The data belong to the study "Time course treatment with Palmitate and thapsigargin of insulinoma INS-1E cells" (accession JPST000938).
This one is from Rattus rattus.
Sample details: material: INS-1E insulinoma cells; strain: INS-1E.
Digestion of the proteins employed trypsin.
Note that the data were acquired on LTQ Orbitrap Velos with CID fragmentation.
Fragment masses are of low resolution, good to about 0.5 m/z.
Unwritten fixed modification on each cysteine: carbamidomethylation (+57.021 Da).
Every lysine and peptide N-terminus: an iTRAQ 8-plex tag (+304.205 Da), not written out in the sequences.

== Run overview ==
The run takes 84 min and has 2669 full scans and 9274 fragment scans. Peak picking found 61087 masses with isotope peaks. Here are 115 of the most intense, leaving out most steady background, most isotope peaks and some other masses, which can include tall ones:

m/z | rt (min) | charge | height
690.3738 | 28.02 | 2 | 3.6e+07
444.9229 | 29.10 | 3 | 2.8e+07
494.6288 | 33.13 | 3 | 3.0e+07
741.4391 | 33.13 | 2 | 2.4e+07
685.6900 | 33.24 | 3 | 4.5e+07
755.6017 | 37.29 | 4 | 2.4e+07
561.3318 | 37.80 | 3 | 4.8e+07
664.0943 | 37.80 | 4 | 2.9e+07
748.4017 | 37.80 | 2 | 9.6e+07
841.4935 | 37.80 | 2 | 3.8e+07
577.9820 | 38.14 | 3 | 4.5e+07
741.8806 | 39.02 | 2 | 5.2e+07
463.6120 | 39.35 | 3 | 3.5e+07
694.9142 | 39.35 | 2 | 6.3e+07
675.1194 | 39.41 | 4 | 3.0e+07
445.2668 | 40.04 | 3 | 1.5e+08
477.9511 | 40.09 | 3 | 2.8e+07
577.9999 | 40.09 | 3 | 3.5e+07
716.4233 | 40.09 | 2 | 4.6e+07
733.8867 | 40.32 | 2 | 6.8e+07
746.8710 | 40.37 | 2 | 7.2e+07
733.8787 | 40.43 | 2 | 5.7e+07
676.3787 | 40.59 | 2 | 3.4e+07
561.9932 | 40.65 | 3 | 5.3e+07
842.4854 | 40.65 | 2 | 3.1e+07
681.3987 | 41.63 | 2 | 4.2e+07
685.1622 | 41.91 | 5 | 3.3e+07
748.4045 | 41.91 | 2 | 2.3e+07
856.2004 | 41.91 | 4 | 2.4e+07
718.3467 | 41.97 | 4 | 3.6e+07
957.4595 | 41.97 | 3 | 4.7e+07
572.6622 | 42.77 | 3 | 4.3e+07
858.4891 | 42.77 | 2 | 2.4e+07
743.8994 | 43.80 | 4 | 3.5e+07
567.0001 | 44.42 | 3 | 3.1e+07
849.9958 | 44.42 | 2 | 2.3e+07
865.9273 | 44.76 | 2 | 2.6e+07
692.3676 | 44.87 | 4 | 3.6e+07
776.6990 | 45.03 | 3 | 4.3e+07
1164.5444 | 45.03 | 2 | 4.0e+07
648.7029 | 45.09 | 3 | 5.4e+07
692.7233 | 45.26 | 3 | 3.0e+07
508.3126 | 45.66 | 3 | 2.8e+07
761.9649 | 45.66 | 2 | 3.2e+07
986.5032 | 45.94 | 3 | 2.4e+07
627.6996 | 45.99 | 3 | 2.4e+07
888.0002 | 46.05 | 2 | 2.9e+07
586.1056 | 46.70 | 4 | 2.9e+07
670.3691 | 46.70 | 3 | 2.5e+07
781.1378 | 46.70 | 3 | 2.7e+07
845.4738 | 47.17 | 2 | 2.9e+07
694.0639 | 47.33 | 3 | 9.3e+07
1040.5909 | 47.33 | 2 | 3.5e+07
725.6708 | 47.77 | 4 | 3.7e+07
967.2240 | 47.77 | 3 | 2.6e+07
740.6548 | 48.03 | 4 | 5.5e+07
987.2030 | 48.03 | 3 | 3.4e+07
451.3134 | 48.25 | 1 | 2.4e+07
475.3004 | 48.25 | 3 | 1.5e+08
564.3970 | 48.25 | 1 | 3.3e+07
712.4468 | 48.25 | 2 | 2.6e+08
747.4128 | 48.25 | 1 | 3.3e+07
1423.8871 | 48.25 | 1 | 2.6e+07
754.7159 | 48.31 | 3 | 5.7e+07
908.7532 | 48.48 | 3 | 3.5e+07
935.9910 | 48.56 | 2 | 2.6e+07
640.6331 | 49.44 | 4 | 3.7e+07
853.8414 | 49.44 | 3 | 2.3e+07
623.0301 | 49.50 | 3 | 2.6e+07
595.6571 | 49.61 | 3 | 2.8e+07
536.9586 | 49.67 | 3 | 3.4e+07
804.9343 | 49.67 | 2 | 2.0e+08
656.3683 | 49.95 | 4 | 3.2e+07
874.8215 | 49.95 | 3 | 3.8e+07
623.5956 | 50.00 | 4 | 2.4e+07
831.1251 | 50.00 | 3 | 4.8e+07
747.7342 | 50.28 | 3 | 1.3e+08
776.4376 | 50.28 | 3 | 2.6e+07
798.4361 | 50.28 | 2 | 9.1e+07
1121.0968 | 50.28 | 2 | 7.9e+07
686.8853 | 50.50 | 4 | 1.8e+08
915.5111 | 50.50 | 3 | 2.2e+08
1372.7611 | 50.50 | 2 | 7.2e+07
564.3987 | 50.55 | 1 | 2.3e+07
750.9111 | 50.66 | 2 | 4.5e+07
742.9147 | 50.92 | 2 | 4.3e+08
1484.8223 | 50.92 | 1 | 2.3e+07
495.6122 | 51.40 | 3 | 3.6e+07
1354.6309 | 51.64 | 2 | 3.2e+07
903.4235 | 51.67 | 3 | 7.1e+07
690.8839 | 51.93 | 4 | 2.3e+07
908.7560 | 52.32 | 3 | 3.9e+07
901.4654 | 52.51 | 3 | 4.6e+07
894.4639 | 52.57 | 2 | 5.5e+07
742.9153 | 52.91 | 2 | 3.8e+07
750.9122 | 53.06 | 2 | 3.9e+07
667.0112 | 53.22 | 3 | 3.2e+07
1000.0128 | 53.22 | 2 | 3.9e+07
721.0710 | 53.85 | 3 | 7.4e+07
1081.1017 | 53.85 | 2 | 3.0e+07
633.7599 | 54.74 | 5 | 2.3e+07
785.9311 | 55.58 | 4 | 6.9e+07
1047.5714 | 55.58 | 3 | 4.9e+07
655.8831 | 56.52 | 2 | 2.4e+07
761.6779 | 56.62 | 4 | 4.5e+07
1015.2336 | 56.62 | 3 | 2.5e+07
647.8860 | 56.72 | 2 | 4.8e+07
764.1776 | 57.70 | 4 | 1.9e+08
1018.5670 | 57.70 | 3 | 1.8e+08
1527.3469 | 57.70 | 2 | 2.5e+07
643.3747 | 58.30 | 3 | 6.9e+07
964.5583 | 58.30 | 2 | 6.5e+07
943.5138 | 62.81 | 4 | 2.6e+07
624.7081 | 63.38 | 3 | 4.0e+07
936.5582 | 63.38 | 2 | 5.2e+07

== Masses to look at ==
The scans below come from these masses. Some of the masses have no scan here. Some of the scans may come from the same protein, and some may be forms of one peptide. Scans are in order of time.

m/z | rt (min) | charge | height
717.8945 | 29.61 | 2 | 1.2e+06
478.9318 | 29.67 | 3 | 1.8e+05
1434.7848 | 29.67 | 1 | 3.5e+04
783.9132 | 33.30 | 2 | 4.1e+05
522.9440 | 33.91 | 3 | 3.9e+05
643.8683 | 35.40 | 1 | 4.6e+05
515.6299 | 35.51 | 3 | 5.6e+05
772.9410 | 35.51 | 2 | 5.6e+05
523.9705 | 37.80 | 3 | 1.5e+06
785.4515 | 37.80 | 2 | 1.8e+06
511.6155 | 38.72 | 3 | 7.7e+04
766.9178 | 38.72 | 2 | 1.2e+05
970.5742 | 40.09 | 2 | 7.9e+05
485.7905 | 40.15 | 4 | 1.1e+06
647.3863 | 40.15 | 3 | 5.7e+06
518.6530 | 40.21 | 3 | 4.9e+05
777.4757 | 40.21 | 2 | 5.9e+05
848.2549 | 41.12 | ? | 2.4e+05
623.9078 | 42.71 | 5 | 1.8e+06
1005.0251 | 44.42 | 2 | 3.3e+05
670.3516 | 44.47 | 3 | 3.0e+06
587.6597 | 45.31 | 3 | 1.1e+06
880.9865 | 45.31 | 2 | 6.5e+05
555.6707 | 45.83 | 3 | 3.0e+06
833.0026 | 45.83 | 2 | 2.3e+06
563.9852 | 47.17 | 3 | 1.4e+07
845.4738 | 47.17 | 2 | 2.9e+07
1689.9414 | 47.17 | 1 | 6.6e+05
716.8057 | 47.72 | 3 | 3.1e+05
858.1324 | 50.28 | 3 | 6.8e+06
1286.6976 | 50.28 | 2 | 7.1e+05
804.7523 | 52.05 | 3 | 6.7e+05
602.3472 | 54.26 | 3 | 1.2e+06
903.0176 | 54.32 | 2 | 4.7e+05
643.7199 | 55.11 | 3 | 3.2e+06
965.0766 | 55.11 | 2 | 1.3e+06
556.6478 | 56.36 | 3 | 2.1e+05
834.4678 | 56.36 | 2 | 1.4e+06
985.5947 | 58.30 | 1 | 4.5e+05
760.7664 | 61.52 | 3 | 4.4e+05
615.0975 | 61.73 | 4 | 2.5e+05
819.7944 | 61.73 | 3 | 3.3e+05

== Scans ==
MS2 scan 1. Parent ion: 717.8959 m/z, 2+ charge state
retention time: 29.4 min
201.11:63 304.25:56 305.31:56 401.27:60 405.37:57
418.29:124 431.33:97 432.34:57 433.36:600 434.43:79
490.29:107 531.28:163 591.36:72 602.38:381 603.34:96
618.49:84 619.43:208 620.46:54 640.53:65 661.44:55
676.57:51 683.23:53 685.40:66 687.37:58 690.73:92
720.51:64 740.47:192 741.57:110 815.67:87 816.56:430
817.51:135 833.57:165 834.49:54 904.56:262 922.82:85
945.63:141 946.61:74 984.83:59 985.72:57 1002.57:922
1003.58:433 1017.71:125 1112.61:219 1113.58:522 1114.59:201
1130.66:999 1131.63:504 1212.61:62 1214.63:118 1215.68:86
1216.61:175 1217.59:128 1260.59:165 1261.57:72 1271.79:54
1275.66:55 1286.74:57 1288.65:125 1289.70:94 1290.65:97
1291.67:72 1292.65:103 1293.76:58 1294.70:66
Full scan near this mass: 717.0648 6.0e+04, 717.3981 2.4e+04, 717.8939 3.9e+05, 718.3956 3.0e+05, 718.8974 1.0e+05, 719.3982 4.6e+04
Annotation: 304.25 y2 +ER | 418.29 y3 +N | 531.28 y4 +L | 602.38 y5 +A | 816.56 y7 +TL | 945.63 y8 +E | 1002.57 y9 +G | 433.36 b1 +Q | 490.29 b2 +G | 619.43 b3 +E | 720.51 b4 +T | 833.57 b5 +L | 904.56 b6 +A | 1017.71 b7 +L | 401.27 y3-NH3 | 405.37 a1 | 591.36 a3 | 434.43 b1 iso1 | 603.34 y5 iso1 | 620.46 b3 iso1 | 817.51 y7 iso1 | 834.49 b5 iso1 | 946.61 y8 iso1 | 1003.58 y9 iso1
Best candidate: QGETLALNER 99%
Protein: Beta-adrenergic receptor kinase 1 (Grk2, P26817, Rattus norvegicus) (or a close relative)

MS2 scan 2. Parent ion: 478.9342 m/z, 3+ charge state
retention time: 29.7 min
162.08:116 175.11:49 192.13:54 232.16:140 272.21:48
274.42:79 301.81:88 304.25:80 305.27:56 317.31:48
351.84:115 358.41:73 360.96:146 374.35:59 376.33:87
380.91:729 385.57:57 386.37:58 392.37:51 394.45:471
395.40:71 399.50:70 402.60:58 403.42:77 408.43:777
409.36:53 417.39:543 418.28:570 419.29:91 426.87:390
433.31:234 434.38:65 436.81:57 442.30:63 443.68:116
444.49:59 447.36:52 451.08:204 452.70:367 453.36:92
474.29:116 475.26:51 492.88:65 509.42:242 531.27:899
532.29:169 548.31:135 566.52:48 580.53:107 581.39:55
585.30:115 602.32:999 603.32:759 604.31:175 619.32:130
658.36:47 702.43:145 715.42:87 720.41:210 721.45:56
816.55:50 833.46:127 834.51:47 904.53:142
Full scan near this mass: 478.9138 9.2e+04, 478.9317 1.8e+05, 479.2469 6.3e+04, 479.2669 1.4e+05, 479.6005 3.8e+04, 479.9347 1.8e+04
The same neutral mass as scan 1, at another charge and at about the same time. Shared peaks include scan 1's b4, b5, b6, y2, y3, y4, y5 and y7.
Annotation: 175.11 y1 +R | 304.25 y2 +E | 418.28 y3 +N | 531.27 y4 +L | 602.32 y5 +A | 301.81 y5^2 | 715.42 y6 +L | 358.41 y6^2 | 816.55 y7 +T | 433.31 b1 +Q | 619.32 b3 +GE | 720.41 b4 +T | 833.46 b5 +L | 417.39 b5^2 | 904.53 b6 +A | 452.70 b6^2 | 509.42 b7^2 +L | 566.52 b8^2 +N | 585.30 y5-NH3 | 702.43 b4-H2O | 408.43 b5-H2O^2 or y7^2 | 419.29 y3 iso1 | 434.38 b1 iso1 | 532.29 y4 iso1 | 721.45 b4 iso1 | 834.51 b5 iso1
Best candidate: QGETLALNER 99%
Protein: Beta-adrenergic receptor kinase 1 (Grk2, P26817, Rattus norvegicus) (or a close relative)

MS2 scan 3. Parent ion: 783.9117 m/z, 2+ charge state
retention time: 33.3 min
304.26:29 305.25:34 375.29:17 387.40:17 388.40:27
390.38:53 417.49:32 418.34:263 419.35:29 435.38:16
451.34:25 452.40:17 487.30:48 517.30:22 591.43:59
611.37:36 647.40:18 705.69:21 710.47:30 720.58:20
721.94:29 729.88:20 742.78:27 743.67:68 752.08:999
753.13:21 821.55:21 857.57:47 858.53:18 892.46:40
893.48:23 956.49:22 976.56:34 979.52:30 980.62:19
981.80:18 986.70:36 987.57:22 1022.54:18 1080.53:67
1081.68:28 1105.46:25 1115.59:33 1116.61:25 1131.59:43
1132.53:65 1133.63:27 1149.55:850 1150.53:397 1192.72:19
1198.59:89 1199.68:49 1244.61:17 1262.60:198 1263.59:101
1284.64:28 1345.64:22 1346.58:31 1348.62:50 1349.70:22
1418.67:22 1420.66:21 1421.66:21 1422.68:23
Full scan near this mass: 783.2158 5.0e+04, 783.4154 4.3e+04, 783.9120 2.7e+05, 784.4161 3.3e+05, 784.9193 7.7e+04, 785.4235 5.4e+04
Annotation: 451.34 y1 +K | 611.37 y2 +C | 986.70 y5 +EFV | 1115.59 y6 +E | 956.49 b5 | 987.57 y5 iso1
Best candidate: M[+15.9949]EEFVCK 90%
Protein: RCG30257 (Adipor2, A6IL82, Rattus norvegicus)

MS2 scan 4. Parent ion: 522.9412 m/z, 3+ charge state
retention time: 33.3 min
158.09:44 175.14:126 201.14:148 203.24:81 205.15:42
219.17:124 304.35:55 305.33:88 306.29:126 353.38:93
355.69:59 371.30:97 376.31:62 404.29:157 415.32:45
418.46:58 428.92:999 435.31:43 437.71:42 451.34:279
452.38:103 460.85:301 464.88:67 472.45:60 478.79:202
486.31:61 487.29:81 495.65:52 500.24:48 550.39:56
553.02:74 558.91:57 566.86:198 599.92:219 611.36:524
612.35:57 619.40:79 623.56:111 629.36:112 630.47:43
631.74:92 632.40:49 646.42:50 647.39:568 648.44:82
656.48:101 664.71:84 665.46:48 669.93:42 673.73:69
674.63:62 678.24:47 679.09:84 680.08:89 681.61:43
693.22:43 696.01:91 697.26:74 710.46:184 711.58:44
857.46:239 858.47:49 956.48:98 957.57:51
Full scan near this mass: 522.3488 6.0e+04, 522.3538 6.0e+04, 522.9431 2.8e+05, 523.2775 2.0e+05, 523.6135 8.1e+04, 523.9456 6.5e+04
The same neutral mass as scan 3, in a different charge state and at about the same time. Shared peaks include that scan's b5, y1 and y2.
Annotation: 451.34 y1 +K | 611.36 y2 +C | 306.29 y2^2 | 710.46 y3 +V | 956.48 b5 | 478.79 b5^2 | 428.92 b4^2 or y4^2 | 857.46 b4 or y4 | 452.38 y1 iso1 | 612.35 y2 iso1 | 711.58 y3 iso1 | 957.57 b5 iso1
Best candidate: M[+15.9949]EEFVCK 99%
Protein: RCG30257 (Adipor2, A6IL82, Rattus norvegicus)

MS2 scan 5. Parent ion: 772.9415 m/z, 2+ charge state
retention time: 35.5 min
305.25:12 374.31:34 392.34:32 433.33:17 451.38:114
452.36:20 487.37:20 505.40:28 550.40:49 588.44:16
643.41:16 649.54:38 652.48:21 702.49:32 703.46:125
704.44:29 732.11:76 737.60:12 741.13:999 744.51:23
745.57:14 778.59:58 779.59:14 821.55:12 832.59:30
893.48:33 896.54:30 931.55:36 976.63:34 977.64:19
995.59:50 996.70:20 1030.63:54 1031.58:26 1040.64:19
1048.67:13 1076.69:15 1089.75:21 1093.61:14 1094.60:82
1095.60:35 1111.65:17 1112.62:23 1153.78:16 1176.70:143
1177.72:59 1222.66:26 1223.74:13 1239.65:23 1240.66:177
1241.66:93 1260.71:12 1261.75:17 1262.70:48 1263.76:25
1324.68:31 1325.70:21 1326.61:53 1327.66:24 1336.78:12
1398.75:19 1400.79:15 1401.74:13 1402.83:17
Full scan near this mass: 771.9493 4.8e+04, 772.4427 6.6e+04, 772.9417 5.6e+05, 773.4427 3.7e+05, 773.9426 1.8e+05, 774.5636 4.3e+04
Annotation: 451.38 y1 +K | 550.40 y2 +V | 649.54 y3 +V | 778.59 y4 +E | 893.48 y5 +D | 392.34 b1 +S | 505.40 b2 +L | 652.48 b3 +M[+15.9949] | 896.54 b5 +DE | 995.59 b6 +V | 1094.60 b7 +V | 487.37 b2-H2O | 452.36 y1 iso1 | 779.59 y4 iso1 | 996.70 b6 iso1 | 1095.60 b7 iso1
Best candidate: SLM[+15.9949]DEVVK 90%
Protein: Phosphoglycerate kinase 1 (Pgk1, P16617, Rattus norvegicus)

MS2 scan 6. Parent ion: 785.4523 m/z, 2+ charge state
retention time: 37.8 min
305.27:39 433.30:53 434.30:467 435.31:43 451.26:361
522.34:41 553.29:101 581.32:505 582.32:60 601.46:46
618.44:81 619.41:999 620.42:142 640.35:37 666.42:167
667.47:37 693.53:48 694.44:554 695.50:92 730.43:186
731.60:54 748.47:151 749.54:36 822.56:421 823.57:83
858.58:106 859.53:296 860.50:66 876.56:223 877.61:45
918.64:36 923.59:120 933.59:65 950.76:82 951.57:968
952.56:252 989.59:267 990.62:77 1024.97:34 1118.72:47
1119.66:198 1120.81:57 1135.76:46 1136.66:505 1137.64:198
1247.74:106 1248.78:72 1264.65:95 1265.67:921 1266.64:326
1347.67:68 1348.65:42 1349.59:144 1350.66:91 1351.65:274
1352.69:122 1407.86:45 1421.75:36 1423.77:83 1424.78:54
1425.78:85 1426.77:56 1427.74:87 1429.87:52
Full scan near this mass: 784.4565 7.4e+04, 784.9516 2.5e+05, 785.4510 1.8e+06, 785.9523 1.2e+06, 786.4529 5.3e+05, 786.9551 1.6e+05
Annotation: 451.26 y1 +K | 522.34 y2 +A | 619.41 y3 +P | 748.47 y4 +E | 876.56 y5 +Q | 989.59 y6 +I | 1136.66 y7 +F | 434.30 b1 +E | 581.32 b2 +F | 694.44 b3 +I | 822.56 b4 +Q | 951.57 b5 +E | 1119.66 b7 +PA | 433.30 y1-H2O | 601.46 y3-H2O | 730.43 y4-H2O | 858.58 y5-H2O | 859.53 y5-NH3 | 1118.72 y7-H2O | 933.59 b5-H2O | 553.29 a2 | 666.42 a3 | 923.59 a5 | 435.31 b1 iso1 | 582.32 b2 iso1 | 620.42 y3 iso1 | 695.50 b3 iso1 | 731.60 y4-H2O iso1 | 749.54 y4 iso1 | 823.57 b4 iso1 | 860.50 y5-NH3 iso1 | 877.61 y5 iso1 | 952.56 b5 iso1 | 990.62 y6 iso1 | 1120.81 b7 iso1 | 1137.64 y7 iso1
Best candidate: EFIQEPAK 99%
Protein: Protein arginine N-methyltransferase 5 (Prmt5, A6KGU5, Rattus norvegicus)

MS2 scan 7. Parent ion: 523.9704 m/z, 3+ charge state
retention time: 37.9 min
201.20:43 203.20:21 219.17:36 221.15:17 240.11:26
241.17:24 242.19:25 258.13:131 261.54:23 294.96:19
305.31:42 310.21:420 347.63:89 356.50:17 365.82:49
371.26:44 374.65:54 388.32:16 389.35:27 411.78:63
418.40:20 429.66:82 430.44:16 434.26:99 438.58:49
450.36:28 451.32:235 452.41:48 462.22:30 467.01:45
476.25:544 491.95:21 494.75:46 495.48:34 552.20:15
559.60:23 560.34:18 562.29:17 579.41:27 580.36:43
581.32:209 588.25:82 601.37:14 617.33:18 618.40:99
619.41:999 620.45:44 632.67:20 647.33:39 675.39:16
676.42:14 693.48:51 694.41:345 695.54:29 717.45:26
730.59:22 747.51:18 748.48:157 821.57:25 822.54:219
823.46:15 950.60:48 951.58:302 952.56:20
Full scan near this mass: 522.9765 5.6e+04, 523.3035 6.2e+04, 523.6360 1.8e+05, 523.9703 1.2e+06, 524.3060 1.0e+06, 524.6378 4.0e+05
Same neutral mass as scan 6, in a different charge state and at about the same time. The peaks in common include that scan's b1, b2, b3, b4, b5, y1, y3 and y4.
Annotation: 451.32 y1 +K | 619.41 y3 +PA | 310.21 y3^2 | 748.48 y4 +E | 374.65 y4^2 | 495.48 y6^2 +IQ | 434.26 b1 +E | 581.32 b2 +F | 694.41 b3 +I | 347.63 b3^2 | 822.54 b4 +Q | 411.78 b4^2 | 951.58 b5 +E | 476.25 b5^2 | 429.66 y5-H2O^2 | 452.41 y1 iso1 | 620.45 y3 iso1 | 695.54 b3 iso1 | 823.46 b4 iso1 | 952.56 b5 iso1
Best candidate: EFIQEPAK 99%
Protein: Protein arginine N-methyltransferase 5 (Prmt5, A6KGU5, Rattus norvegicus)

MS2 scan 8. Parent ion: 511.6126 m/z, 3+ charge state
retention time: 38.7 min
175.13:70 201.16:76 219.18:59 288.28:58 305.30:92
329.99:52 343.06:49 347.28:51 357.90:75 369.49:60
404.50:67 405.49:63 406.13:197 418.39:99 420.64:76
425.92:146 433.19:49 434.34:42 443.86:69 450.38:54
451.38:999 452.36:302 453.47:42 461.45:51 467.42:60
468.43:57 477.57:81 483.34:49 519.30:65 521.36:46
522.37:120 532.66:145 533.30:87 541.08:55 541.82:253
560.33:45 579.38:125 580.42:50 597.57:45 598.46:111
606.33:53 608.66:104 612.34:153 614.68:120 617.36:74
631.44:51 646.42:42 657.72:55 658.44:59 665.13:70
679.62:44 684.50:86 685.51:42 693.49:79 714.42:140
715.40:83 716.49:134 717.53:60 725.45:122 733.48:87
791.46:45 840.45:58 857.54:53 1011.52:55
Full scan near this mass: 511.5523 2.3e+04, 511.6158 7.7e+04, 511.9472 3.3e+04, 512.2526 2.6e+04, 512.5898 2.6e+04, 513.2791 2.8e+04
Annotation: 451.38 y1 +K | 522.37 y2 +A | 579.38 y3 +G | 693.49 y4 +N | 347.28 y4^2 | 461.45 y6^2 +LD | 612.34 b2 +FC | 725.45 b3 +L | 840.45 b4 +D | 1011.52 b6 +NG | 791.46 y5-NH3 | 580.42 y3 iso1
Best candidate: FCLDNGAK 99%
Protein: Phosphoglycerate kinase 1 (Pgk1, P16617, Rattus norvegicus)

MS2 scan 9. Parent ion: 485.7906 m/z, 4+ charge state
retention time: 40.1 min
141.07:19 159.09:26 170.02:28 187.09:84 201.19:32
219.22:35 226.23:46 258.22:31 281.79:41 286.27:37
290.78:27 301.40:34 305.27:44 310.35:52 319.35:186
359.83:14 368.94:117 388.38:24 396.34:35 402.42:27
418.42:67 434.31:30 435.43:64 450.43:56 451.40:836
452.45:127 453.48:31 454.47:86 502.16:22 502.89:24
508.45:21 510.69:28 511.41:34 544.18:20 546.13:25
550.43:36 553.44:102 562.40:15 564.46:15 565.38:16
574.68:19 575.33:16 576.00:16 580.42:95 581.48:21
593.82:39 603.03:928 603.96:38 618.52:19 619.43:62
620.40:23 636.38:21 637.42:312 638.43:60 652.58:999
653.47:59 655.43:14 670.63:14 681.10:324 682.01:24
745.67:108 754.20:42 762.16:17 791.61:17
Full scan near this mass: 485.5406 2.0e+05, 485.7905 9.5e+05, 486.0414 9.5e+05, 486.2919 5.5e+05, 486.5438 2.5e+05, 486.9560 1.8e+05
Annotation: 451.40 y1 +K | 580.42 y2 +E | 637.42 y3 +G | 319.35 y3^2 | 368.94 y4^2 +V | 553.44 b7^2 | 603.03 b8^2 +V | 652.58 b9^2 +V | 681.10 b10^2 +G | 745.67 b11^2 +E | 619.43 y3-H2O | 452.45 y1 iso1 | 581.48 y2 iso1 | 638.43 y3 iso1
Best candidate: ISDDRLTVVGEK 90%
Protein: ASH2 like histone lysine methyltransferase complex subunit (Ash2l, A0A0G2JT90, Rattus norvegicus)

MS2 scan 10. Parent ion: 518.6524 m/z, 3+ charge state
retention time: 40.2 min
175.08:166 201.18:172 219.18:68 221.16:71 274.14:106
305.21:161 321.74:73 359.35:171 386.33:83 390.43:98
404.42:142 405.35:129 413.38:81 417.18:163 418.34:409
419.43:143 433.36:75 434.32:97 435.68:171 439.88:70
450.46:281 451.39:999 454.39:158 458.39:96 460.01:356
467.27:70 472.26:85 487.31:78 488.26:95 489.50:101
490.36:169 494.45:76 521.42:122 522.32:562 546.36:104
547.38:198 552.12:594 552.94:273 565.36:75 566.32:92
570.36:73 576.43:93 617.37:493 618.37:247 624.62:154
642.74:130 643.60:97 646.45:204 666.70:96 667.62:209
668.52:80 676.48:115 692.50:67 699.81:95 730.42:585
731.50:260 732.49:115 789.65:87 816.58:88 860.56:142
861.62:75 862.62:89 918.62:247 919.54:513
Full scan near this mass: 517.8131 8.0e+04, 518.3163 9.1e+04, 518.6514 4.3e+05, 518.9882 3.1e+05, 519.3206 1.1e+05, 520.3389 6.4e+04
Annotation: 451.39 y1 +K | 522.32 y2 +A | 692.50 y4 +GI | 434.32 b1 +E | 547.38 b2 +L | 646.45 b3 +V | 862.62 b5 +SE | 919.54 b6 +G | 460.01 b6^2 | 433.36 y1-H2O | 617.37 y3-H2O | 552.12 b8^2 or y8-H2O^2 | 618.37 y3-H2O iso1
Best candidate: ELVSEGIAK 90%
Protein: Isoaspartyl peptidase/L-asparaginase (Asrgl1, Q8VI04, Rattus norvegicus)

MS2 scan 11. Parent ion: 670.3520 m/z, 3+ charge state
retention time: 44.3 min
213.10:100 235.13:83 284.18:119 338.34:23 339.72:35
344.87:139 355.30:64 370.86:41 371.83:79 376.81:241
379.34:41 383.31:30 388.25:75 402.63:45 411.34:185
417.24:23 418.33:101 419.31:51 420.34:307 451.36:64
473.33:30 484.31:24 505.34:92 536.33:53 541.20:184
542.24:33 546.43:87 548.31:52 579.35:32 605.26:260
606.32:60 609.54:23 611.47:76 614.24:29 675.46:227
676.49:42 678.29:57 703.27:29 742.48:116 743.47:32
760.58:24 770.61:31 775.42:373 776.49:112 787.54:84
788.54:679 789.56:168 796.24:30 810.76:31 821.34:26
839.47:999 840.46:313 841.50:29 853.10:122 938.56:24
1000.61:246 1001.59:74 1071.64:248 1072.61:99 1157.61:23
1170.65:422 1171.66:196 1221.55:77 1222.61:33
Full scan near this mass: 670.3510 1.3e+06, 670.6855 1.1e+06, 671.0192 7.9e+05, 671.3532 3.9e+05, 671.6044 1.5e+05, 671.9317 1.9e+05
Annotation: 548.31 y4 | 605.26 y5 +G | 742.48 y6 +H | 371.83 y6^2 | 839.47 y7 +P | 420.34 y7^2 | 938.56 y8 +V | 505.34 y9^2 +A | 1221.55 y11 +PD | 611.47 y11^2 | 418.33 b1 +L | 546.43 b2 +Q | 675.46 b3 +E | 788.54 b4 +L | 1000.61 b6 +PD | 1071.64 b7 +A | 536.33 b7^2 | 1170.65 b8 +V | 411.34 y7-H2O^2 | 770.61 b4-H2O | 760.58 a4 | 606.32 y5 iso1 | 676.49 b3 iso1 | 743.47 y6 iso1 | 789.56 b4 iso1 | 840.46 y7 iso1 | 1001.59 b6 iso1 | 1072.61 b7 iso1 | 1171.66 b8 iso1 | 1222.61 y11 iso1
Best candidate: LQELPDAVPHGEM[+15.9949]PR 99%
Protein: DNA replication licensing factor MCM5 (Mcm5, A0ABK0M285, Rattus norvegicus)

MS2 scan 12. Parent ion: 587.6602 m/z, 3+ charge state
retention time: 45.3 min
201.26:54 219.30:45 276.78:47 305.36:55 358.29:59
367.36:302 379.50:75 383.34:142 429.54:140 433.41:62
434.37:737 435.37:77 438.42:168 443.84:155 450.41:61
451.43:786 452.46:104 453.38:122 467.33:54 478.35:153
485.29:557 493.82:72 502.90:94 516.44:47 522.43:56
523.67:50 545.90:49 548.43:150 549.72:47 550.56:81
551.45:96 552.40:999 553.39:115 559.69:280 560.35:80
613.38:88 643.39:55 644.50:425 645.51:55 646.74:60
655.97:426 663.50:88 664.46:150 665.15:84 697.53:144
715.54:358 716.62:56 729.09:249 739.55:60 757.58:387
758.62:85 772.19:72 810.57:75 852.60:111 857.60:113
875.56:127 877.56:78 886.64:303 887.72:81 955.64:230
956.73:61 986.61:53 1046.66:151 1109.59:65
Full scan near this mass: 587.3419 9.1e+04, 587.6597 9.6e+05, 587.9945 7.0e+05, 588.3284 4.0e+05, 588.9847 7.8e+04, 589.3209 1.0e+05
Annotation: 451.43 y1 +K | 552.40 y2 +T | 276.78 y2^2 | 715.54 y3 +Y | 358.29 y3^2 | 875.56 y4 +C | 438.42 y4^2 | 502.90 y5^2 +E | 559.69 y6^2 +L | 664.46 y8^2 +PL | 434.37 b1 +E | 644.50 b3 +PL | 757.58 b4 +L | 379.50 b4^2 | 886.64 b5 +E | 443.84 b5^2 | 1046.66 b6 +C | 655.97 b8^2 +YT | 433.41 y1-H2O | 697.53 y3-H2O | 429.54 y4-H2O^2 | 986.61 y5-H2O | 493.82 y5-H2O^2 | 550.56 y6-H2O^2 | 739.55 b4-H2O | 435.37 b1 iso1 | 452.46 y1 iso1 | 553.39 y2 iso1 | 645.51 b3 iso1 | 716.62 y3 iso1 | 758.62 b4 iso1 | 887.72 b5 iso1
Best candidate: EPLLECYTK 99%
Protein: tRNA (adenine(58)-N(1))-methyltransferase non-catalytic subunit TRM6 (Trmt6, A6HQH3, Rattus norvegicus)

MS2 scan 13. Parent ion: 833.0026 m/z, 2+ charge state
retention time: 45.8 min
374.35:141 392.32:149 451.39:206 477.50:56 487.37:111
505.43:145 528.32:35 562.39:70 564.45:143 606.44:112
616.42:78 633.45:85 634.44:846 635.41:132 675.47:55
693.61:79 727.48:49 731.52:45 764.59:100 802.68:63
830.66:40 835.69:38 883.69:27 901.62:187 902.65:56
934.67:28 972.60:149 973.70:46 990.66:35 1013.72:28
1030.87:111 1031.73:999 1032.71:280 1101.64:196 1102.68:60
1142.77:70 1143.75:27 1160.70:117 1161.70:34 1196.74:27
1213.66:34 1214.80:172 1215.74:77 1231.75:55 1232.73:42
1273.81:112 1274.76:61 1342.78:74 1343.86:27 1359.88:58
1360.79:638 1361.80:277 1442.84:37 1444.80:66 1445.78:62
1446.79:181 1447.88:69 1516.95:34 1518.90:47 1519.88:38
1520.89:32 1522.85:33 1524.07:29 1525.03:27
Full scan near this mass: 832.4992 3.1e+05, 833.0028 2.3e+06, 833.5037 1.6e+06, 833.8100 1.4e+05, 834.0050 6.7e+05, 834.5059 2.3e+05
Annotation: 451.39 y1 +K | 564.45 y2 +L | 693.61 y3 +E | 764.59 y4 +A | 835.69 y5 +A | 934.67 y6 +V | 1031.73 y7 +P | 1160.70 y8 +E | 1273.81 y9 +L | 392.32 b1 +S | 505.43 b2 +L | 634.44 b3 +E | 731.52 b4 +P | 830.66 b5 +V | 901.62 b6 +A | 972.60 b7 +A | 1101.64 b8 +E | 1214.80 b9 +L | 675.47 y3-H2O | 1013.72 y7-H2O | 1142.77 y8-H2O | 487.37 b2-H2O | 616.42 b3-H2O | 883.69 b6-H2O | 1196.74 b9-H2O | 477.50 a2 | 606.44 a3 | 635.41 b3 iso1 | 902.65 b6 iso1 | 973.70 b7 iso1 | 1032.71 y7 iso1 | 1102.68 b8 iso1 | 1161.70 y8 iso1 | 1215.74 b9 iso1 | 1274.76 y9 iso1
Best candidate: SLEPVAAELK 99%
Protein: Phosphoglycerate kinase 1 (Pgk1, P16617, Rattus norvegicus)

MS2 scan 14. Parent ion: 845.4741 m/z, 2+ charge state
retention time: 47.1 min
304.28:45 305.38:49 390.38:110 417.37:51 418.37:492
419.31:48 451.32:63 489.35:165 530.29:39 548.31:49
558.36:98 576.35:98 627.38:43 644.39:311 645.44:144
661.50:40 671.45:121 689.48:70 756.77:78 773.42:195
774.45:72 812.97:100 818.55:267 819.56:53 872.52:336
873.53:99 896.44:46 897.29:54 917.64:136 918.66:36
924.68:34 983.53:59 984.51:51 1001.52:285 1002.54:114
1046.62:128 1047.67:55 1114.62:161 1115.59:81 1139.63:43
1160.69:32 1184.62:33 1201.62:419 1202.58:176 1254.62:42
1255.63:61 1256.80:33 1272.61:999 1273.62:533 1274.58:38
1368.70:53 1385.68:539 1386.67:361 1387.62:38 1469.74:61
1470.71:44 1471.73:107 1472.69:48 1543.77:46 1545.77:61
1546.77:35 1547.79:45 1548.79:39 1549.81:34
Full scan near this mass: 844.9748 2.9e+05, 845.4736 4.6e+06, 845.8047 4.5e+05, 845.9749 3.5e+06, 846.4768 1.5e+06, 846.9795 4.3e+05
Annotation: 530.29 y4 | 644.39 y5 +N | 773.42 y6 +E | 872.52 y7 +V | 1001.52 y8 +E | 1114.62 y9 +L | 1201.62 y10 +S | 1272.61 y11 +A | 418.37 b1 +I | 489.35 b2 +A | 576.35 b3 +S | 689.48 b4 +L | 818.55 b5 +E | 917.64 b6 +V | 1046.62 b7 +E | 1160.69 b8 +N | 627.38 y5-NH3 | 983.53 y8-H2O | 1184.62 y10-NH3 | 1254.62 y11-H2O | 1255.63 y11-NH3 | 558.36 b3-H2O | 671.45 b4-H2O | 1385.68 b10-NH3 | 390.38 a1 | 548.31 a3 | 661.50 a4 | 419.31 b1 iso1 | 645.44 y5 iso1 | 774.45 y6 iso1 | 819.56 b5 iso1 | 873.53 y7 iso1 | 918.66 b6 iso1 | 1002.54 y8 iso1 | 1047.67 b7 iso1 | 1115.59 y9 iso1 | 1202.58 y10 iso1 | 1256.80 y11-NH3 iso1 | 1273.62 y11 iso1 | 1386.67 b10-NH3 iso1
Best candidate: IASLEVENQNLR 99%
Protein: Elongation factor 1-delta (Eef1d, Q68FR9, Rattus norvegicus)

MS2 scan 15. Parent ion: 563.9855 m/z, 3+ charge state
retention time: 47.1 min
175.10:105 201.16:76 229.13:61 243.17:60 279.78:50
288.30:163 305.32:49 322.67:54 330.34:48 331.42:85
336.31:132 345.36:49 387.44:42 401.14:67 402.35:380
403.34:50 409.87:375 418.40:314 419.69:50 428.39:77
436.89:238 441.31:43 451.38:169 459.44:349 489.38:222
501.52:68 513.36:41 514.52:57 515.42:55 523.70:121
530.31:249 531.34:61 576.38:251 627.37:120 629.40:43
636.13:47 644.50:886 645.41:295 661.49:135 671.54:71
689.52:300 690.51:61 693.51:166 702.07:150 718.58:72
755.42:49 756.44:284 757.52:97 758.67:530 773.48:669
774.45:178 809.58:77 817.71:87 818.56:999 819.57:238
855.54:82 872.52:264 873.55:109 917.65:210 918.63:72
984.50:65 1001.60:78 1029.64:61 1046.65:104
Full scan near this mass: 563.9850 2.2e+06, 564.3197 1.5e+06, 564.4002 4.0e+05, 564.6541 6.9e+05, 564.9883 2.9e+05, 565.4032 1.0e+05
Same neutral mass as scan 14, in a different charge state and at about the same time. The peaks in common include scan 14's b5, b6, b7, y4, y5, y6, y7 and y8.
Annotation: 175.10 y1 +R | 288.30 y2 +L | 402.35 y3 +N | 530.31 y4 +Q | 644.50 y5 +N | 773.48 y6 +E | 387.44 y6^2 | 872.52 y7 +V | 436.89 y7^2 | 1001.60 y8 +E | 501.52 y8^2 | 418.40 b1 +I | 489.38 b2 +A | 576.38 b3 +S | 689.52 b4 +L | 818.56 b5 +E | 409.87 b5^2 | 917.65 b6 +V | 459.44 b6^2 | 1046.65 b7 +E | 523.70 b7^2 | 702.07 b10^2 +NQN | 758.67 b11^2 +L | 513.36 y4-NH3 | 627.37 y5-NH3 | 755.42 y6-H2O | 756.44 y6-NH3 | 855.54 y7-NH3 | 984.50 y8-NH3 | 671.54 b4-H2O | 661.49 a4 | 403.34 y3 iso1 | 531.34 y4 iso1 | 645.41 y5 iso1 | 690.51 b4 iso1 | 757.52 y6-NH3 iso1 | 774.45 y6 iso1 | 819.57 b5 iso1 | 873.55 y7 iso1 | 918.63 b6 iso1
Best candidate: IASLEVENQNLR 99%
Protein: Elongation factor 1-delta (Eef1d, Q68FR9, Rattus norvegicus)

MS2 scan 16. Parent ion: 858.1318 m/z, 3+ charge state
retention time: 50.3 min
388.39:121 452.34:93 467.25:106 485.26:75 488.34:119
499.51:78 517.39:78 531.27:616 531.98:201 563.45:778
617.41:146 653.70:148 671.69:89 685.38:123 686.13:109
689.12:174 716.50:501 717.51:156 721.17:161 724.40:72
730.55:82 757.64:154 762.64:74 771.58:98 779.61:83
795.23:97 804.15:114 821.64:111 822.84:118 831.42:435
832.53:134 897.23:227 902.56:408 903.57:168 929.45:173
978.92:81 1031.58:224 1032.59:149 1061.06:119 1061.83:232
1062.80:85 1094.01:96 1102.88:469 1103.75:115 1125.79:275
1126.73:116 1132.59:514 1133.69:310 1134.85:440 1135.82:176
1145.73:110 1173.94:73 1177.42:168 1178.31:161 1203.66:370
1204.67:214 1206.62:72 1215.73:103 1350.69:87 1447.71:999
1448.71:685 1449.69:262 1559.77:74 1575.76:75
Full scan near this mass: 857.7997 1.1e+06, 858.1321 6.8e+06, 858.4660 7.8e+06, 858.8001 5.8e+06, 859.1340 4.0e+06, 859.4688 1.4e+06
Annotation: 488.34 y4 | 617.41 y5 +E | 716.50 y6 +V | 831.42 y7 +D | 902.56 y8 +A | 1031.58 y9 +E | 1132.59 y10 +T | 1203.66 y11 +A | 1350.69 y12 +F | 1447.71 y13 +P | 724.40 y13^2 | 1575.76 y14 +Q | 1061.06 y16^2 +KL | 452.34 b1 +M[+15.9949] | 499.51 b3^2 +KL | 1125.79 b4 +Q | 563.45 b4^2 | 685.38 b6^2 +PF | 721.17 b7^2 +A | 771.58 b8^2 +T | 929.45 b11^2 +EAD | 978.92 b12^2 +V | 779.61 y14-H2O^2 | 762.64 b8-H2O^2 | 717.51 y6 iso1 | 832.53 y7 iso1 | 903.57 y8 iso1 | 1032.59 y9 iso1 | 1126.73 b4 iso1 | 1133.69 y10 iso1 | 1204.67 y11 iso1 | 1448.71 y13 iso1
Best candidate: M[+15.9949]KLQPFATEADVEEALR 99%
Protein: DNA replication licensing factor MCM5 (Mcm5, A0ABK0M285, Rattus norvegicus)

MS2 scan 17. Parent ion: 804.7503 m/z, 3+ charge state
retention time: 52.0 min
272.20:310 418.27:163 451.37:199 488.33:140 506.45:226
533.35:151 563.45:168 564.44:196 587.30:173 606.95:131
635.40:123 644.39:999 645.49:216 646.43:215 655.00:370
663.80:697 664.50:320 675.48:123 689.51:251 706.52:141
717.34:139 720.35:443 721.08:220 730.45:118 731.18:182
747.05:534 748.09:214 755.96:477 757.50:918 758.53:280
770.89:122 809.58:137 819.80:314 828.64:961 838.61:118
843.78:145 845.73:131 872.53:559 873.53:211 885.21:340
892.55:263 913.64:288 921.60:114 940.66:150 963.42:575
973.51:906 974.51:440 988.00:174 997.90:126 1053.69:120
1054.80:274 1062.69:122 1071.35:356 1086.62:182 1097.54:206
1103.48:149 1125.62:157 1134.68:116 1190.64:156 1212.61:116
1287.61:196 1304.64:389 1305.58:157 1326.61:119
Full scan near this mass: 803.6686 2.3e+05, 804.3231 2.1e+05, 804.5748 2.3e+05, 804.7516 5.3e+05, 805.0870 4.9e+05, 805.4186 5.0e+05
Annotation: 272.20 y2 +PR | 488.33 y4 +SE | 587.30 y5 +V | 644.39 y6 +G | 757.50 y7 +I | 872.53 y8 +D | 973.51 y9 +T | 1086.62 y10 +L | 1287.61 y12 +SN | 418.27 b1 +I | 689.51 b3 +RD | 1125.62 b6 +YCL | 563.45 b6^2 | 1212.61 b7 +S | 606.95 b7^2 | 1326.61 b8 +N | 663.80 b8^2 | 720.35 b9^2 +L | 770.89 b10^2 +T | 828.64 b11^2 +D | 885.21 b12^2 +I | 913.64 b13^2 +G | 963.42 b14^2 +V | 1071.35 b16^2 +SE | 635.40 y12-H2O^2 | 645.49 y6 iso1 | 758.53 y7 iso1 | 873.53 y8 iso1 | 974.51 y9 iso1
Best candidate: IRDYCLSNLTDIGVSEPR 99%
Protein: Interferon gamma inducible protein, isoform CRA_a (Ifi47, A6HDU9, Rattus norvegicus)

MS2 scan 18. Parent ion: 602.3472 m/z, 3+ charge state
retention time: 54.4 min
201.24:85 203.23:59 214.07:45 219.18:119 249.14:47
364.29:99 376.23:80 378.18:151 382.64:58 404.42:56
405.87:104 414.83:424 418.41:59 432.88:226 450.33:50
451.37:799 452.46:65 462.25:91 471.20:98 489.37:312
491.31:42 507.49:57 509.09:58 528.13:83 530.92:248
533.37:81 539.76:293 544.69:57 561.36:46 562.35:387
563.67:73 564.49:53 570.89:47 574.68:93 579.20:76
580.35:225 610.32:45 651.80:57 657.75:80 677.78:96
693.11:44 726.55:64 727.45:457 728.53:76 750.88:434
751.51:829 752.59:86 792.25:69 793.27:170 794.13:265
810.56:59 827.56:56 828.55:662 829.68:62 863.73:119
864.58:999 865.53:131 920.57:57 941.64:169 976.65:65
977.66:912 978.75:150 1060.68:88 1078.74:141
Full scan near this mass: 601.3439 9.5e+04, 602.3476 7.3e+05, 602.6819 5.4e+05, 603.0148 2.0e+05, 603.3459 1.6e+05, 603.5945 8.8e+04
Annotation: 451.37 y1 +K | 580.35 y2 +E | 727.45 y3 +M[+15.9949] | 364.29 y3^2 | 828.55 y4 +T | 414.83 y4^2 | 941.64 y5 +I | 471.20 y5^2 | 528.13 y6^2 +L | 404.42 b1 +V | 533.37 b2 +E | 751.51 b4 +AF | 864.58 b5 +L | 432.88 b5^2 | 977.66 b6 +I | 489.37 b6^2 | 1078.74 b7 +T | 539.76 b7^2 | 677.78 b9^2 +M[+15.9949]E | 810.56 y4-H2O | 1060.68 b7-H2O | 530.92 b7-H2O^2 | 376.23 b4^2 or a1 | 452.46 y1 iso1 | 728.53 y3 iso1 | 752.59 b4 iso1 | 829.68 y4 iso1 | 865.53 b5 iso1 | 978.75 b6 iso1
Best candidate: VEAFLITM[+15.9949]EK 99%
Protein: Insulin-degrading enzyme (Ide, P35559, Rattus norvegicus)

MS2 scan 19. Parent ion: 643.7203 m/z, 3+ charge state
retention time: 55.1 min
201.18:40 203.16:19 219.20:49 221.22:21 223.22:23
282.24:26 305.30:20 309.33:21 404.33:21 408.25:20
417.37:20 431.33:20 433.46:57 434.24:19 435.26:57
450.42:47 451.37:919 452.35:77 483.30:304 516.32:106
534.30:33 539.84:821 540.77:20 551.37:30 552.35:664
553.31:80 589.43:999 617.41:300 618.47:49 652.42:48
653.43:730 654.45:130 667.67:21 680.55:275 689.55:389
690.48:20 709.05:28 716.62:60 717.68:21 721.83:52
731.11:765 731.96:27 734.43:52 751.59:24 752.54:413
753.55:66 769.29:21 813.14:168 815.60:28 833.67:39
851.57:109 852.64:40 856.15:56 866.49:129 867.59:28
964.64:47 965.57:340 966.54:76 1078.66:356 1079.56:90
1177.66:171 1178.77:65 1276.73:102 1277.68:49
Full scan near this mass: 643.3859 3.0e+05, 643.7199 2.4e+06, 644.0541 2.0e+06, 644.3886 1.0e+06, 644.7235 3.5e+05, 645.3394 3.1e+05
Annotation: 451.37 y1 +K | 552.35 y2 +T | 653.43 y3 +T | 752.54 y4 +V | 851.57 y5 +V | 964.64 y6 +I | 404.33 b1 +V | 866.49 b5 | 965.57 b6 +V | 1078.66 b7 +I | 539.84 b7^2 | 1177.66 b8 +V | 589.43 b8^2 | 1276.73 b9 +V | 689.55 b10^2 +T | 534.30 y2-H2O | 652.42 y9-H2O^2 | 680.55 b10-H2O^2 | 731.11 b11-H2O^2 | 483.30 b6^2 or y6^2 | 452.35 y1 iso1 | 553.31 y2 iso1 | 654.45 y3 iso1 | 753.55 y4 iso1 | 852.64 y5 iso1 | 867.59 b5 iso1 | 966.54 b6 iso1 | 1079.56 b7 iso1 | 1178.77 b8 iso1 | 1277.68 b9 iso1
Best candidate: VGFEEVIVVTTK 99%
Protein: Translation initiation factor eIF2B subunit gamma (Eif2b3, P70541, Rattus norvegicus)

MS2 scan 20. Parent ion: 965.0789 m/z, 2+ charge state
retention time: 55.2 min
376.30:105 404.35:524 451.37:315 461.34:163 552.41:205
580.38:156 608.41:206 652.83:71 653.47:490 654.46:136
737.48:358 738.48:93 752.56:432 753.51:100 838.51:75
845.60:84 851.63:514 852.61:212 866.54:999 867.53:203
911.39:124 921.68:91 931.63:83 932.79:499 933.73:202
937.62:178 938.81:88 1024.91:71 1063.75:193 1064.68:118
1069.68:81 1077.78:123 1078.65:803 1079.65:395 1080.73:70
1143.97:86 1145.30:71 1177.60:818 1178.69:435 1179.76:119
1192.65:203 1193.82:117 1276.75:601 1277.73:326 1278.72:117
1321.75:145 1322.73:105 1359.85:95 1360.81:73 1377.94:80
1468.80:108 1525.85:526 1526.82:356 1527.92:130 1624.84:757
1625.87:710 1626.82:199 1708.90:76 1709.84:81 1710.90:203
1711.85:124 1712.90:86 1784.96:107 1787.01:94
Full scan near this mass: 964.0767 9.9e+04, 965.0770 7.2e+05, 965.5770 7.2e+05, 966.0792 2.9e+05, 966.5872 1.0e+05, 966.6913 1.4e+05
Same neutral mass as scan 19, at another charge and at about the same time. Shared peaks include scan 19's b7, b8, b9, y1, y2, y3, y4 and y5.
Annotation: 451.37 y1 +K | 552.41 y2 +T | 653.47 y3 +T | 752.56 y4 +V | 851.63 y5 +V | 1063.75 y7 +VI | 1192.65 y8 +E | 1321.75 y9 +E | 1468.80 y10 +F | 1525.85 y11 +G | 404.35 b1 +V | 461.34 b2 +G | 608.41 b3 +F | 737.48 b4 +E | 866.54 b5 +E | 1078.65 b7 +VI | 1177.60 b8 +V | 1276.75 b9 +V | 1377.94 b10 +T | 1359.85 b10-H2O | 376.30 a1 | 580.38 a3 | 838.51 a5 | 937.62 a6 | 654.46 y3 iso1 | 738.48 b4 iso1 | 753.51 y4 iso1 | 852.61 y5 iso1 | 867.53 b5 iso1 | 1064.68 y7 iso1 | 1079.65 b7 iso1 | 1178.69 b8 iso1 | 1193.82 y8 iso1 | 1277.73 b9 iso1 | 1322.73 y9 iso1 | 1526.82 y11 iso1
Best candidate: VGFEEVIVVTTK 99%
Protein: Translation initiation factor eIF2B subunit gamma (Eif2b3, P70541, Rattus norvegicus)

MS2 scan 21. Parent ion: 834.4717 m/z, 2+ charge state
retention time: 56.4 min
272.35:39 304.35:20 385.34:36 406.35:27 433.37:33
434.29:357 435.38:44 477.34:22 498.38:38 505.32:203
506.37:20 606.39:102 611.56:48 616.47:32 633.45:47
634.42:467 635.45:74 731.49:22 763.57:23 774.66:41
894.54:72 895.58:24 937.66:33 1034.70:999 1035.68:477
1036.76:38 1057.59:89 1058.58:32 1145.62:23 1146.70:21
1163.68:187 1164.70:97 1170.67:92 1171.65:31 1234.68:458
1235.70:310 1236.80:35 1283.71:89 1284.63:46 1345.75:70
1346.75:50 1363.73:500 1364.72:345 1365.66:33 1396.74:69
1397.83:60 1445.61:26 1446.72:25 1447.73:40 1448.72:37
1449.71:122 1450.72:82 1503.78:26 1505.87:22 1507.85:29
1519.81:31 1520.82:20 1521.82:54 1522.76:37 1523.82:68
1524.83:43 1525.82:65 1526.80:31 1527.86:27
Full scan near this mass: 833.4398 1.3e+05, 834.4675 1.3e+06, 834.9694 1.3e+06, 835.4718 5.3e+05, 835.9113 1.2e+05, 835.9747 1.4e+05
Annotation: 272.35 y2 +PR | 385.34 y3 +L | 498.38 y4 +L | 611.56 y5 +L | 774.66 y6 +Y | 937.66 y7 +Y | 1034.70 y8 +P | 1163.68 y9 +E | 1234.68 y10 +A | 434.29 b1 +E | 505.32 b2 +A | 634.42 b3 +E | 731.49 b4 +P | 894.54 b5 +Y | 1057.59 b6 +Y | 1170.67 b7 +L | 1283.71 b8 +L | 1396.74 b9 +L | 1145.62 y9-H2O | 616.47 b3-H2O | 406.35 a1 | 477.34 a2 | 606.39 a3 | 435.38 b1 iso1 | 506.37 b2 iso1 | 635.45 b3 iso1 | 895.58 b5 iso1 | 1035.68 y8 iso1 | 1058.58 b6 iso1 | 1164.70 y9 iso1 | 1171.65 b7 iso1 | 1235.70 y10 iso1 | 1284.63 b8 iso1 | 1397.83 b9 iso1
Best candidate: EAEPYYLLLPR 99%
Protein: Autophagy protein 5 (Atg5, Q3MQ06, Rattus norvegicus)

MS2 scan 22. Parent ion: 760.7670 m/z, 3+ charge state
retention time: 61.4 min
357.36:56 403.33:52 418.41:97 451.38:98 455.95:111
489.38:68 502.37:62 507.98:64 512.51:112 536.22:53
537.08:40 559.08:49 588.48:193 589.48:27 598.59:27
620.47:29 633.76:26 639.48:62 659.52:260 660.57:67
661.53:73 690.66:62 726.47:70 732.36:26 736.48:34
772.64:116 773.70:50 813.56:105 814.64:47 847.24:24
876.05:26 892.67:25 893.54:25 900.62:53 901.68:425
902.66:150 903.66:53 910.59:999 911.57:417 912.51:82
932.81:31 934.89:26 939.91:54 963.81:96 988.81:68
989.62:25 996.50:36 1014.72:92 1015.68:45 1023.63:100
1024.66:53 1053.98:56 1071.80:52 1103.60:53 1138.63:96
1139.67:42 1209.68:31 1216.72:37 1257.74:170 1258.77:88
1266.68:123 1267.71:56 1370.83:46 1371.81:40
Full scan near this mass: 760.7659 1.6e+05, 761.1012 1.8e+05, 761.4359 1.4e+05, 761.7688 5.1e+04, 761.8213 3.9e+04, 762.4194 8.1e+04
Annotation: 403.33 y3 +IDR | 502.37 y4 +V | 639.48 y5 +H | 726.47 y6 +S | 813.56 y7 +S | 910.59 y8 +P | 455.95 y8^2 | 1023.63 y9 +L | 512.51 y9^2 | 1138.63 y10 +D | 1209.68 y11 +A | 1266.68 y12 +G | 690.66 y13^2 +I | 847.24 y16^2 +ALE | 418.41 b1 +I | 489.38 b2 +A | 588.48 b3 +V | 659.52 b4 +A | 772.64 b5 +L | 901.68 b6 +E | 451.38 b6^2 | 1014.72 b7 +I | 1071.80 b8 +G | 1257.74 b10 +AD | 1370.83 b11 +L | 620.47 b10-H2O^2 | 589.48 b3 iso1 | 660.57 b4 iso1 | 773.70 b5 iso1 | 814.64 y7 iso1 | 902.66 b6 iso1 | 911.57 y8 iso1 | 1015.68 b7 iso1 | 1024.66 y9 iso1 | 1139.67 y10 iso1 | 1258.77 b10 iso1 | 1267.71 y12 iso1 | 1371.81 b11 iso1
Best candidate: IAVALEIGADLPSSHVIDR 99%
Protein: Protein arginine N-methyltransferase 5 (Prmt5, A6KGU5, Rattus norvegicus)

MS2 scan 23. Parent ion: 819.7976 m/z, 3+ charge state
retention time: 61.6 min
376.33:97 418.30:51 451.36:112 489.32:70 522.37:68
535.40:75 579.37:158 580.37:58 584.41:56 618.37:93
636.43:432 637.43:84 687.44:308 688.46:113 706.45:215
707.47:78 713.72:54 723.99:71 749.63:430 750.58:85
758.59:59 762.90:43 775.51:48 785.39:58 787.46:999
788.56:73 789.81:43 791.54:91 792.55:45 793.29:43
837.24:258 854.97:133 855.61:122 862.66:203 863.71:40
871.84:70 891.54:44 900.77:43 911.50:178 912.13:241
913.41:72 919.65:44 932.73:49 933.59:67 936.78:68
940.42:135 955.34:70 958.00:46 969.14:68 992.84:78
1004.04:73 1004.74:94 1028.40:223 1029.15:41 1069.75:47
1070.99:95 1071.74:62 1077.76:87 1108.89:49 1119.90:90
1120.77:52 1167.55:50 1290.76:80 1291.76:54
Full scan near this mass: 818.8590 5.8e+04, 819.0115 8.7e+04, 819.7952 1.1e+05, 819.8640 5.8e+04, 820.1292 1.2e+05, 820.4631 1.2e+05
Annotation: 451.36 y1 +K | 522.37 y2 +A | 579.37 y3 +G | 636.43 y4 +G | 933.59 y7 +AIL | 1290.76 y10 +PFL | 723.99 y11^2 +R | 837.24 y13^2 +PE | 376.33 b1 +A | 489.32 b2 +L | 618.37 b3 +E | 785.39 b4 +S[+79.9663] | 1167.55 b7 +PER | 706.45 b9^2 +PF | 762.90 b10^2 +L | 854.97 b12^2 +AI | 940.42 b14^2 +LG | 1004.04 b16^2 +GA | 992.84 y16-H3PO4^2 | 687.44 b4-H3PO4 | 1069.75 b7-H3PO4 | 535.40 b7-H3PO4^2 | 919.65 b15-H3PO4^2 | 955.34 b16-H3PO4^2 | 749.63 y5 or b11-H3PO4^2 | 862.66 y6 or b13-H3PO4^2 | 911.50 b13^2 or y14-H2O^2 | 787.46 p-H3PO4^3 | 580.37 y3 iso1 | 637.43 y4 iso1 | 688.46 b4-H3PO4 iso1 | 1291.76 y10 iso1
Best candidate: ALES[+79.9663]PERPFLAILGGAK 98%
Protein: Phosphoglycerate kinase 1 (Pgk1, P16617, Rattus norvegicus)

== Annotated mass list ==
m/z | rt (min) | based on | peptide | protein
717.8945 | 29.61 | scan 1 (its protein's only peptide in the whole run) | QGETLALNER | Grk2 (or a close relative) (rests on one peptide)
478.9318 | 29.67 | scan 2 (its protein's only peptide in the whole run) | QGETLALNER | Grk2 (or a close relative) (rests on one peptide)
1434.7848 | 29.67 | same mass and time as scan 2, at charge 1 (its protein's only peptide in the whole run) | QGETLALNER | Grk2 (or a close relative) (rests on one peptide)
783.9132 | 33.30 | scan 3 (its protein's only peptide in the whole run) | M[+15.9949]EEFVCK | Adipor2 (rests on one peptide)
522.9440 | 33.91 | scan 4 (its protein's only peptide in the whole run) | M[+15.9949]EEFVCK | Adipor2 (rests on one peptide)
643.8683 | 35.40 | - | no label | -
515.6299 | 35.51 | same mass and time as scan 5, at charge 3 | SLM[+15.9949]DEVVK | Pgk1
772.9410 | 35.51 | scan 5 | SLM[+15.9949]DEVVK | Pgk1
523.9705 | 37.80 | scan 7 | EFIQEPAK | Prmt5
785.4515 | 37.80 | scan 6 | EFIQEPAK | Prmt5
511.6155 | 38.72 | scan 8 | FCLDNGAK | Pgk1
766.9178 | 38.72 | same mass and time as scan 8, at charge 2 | FCLDNGAK | Pgk1
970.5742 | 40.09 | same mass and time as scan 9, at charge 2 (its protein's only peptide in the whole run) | ISDDRLTVVGEK | Ash2l (rests on one peptide)
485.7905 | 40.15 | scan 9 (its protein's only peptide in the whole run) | ISDDRLTVVGEK | Ash2l (rests on one peptide)
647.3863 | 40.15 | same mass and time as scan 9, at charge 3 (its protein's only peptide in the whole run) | ISDDRLTVVGEK | Ash2l (rests on one peptide)
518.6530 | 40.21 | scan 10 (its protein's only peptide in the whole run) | ELVSEGIAK | Asrgl1 (rests on one peptide)
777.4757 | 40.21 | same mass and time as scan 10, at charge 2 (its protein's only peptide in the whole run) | ELVSEGIAK | Asrgl1 (rests on one peptide)
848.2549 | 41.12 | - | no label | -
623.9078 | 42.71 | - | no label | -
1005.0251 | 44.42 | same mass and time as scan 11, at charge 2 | LQELPDAVPHGEM[+15.9949]PR | Mcm5
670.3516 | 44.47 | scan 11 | LQELPDAVPHGEM[+15.9949]PR | Mcm5
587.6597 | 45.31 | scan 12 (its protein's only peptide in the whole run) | EPLLECYTK | Trmt6 (rests on one peptide)
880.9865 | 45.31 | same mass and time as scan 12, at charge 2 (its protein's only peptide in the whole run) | EPLLECYTK | Trmt6 (rests on one peptide)
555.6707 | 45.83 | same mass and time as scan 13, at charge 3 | SLEPVAAELK | Pgk1
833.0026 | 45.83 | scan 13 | SLEPVAAELK | Pgk1
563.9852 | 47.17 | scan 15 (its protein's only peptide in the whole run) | IASLEVENQNLR | Eef1d (rests on one peptide)
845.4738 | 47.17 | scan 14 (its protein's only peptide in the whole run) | IASLEVENQNLR | Eef1d (rests on one peptide)
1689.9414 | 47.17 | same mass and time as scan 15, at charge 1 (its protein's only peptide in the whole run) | IASLEVENQNLR | Eef1d (rests on one peptide)
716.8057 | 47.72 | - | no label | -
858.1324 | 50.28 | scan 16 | M[+15.9949]KLQPFATEADVEEALR | Mcm5
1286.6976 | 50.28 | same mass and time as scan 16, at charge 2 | M[+15.9949]KLQPFATEADVEEALR | Mcm5
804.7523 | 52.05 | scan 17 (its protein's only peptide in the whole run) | IRDYCLSNLTDIGVSEPR | Ifi47 (rests on one peptide)
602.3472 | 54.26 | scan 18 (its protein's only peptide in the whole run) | VEAFLITM[+15.9949]EK | Ide (rests on one peptide)
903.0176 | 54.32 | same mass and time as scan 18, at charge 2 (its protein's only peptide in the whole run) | VEAFLITM[+15.9949]EK | Ide (rests on one peptide)
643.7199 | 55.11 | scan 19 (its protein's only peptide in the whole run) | VGFEEVIVVTTK | Eif2b3 (rests on one peptide)
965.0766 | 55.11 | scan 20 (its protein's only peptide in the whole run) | VGFEEVIVVTTK | Eif2b3 (rests on one peptide)
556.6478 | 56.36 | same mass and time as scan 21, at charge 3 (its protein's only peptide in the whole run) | EAEPYYLLLPR | Atg5 (rests on one peptide)
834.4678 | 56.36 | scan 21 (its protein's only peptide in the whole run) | EAEPYYLLLPR | Atg5 (rests on one peptide)
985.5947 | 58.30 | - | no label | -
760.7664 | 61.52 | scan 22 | IAVALEIGADLPSSHVIDR | Prmt5
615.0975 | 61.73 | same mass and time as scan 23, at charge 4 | ALES[+79.9663]PERPFLAILGGAK | Pgk1
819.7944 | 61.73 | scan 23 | ALES[+79.9663]PERPFLAILGGAK | Pgk1

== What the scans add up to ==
- Scans 5, 8, 13 and 23: 4 peptides of Phosphoglycerate kinase 1 (Pgk1, P16617, Rattus norvegicus). These scans cover residues 49-56, 77-86, 200-216 and 354-361 of its 417 residues.
- Scans 6, 7 and 22: 2 peptides of Protein arginine N-methyltransferase 5 (Prmt5, A6KGU5, Rattus norvegicus). These scans cover residues 53-60 and 202-220 of its 637 residues.
- Scans 11 and 16: 2 peptides of DNA replication licensing factor MCM5 (Mcm5, A0ABK0M285, Rattus norvegicus). These scans cover residues 229-243 and 626-642 of its 752 residues.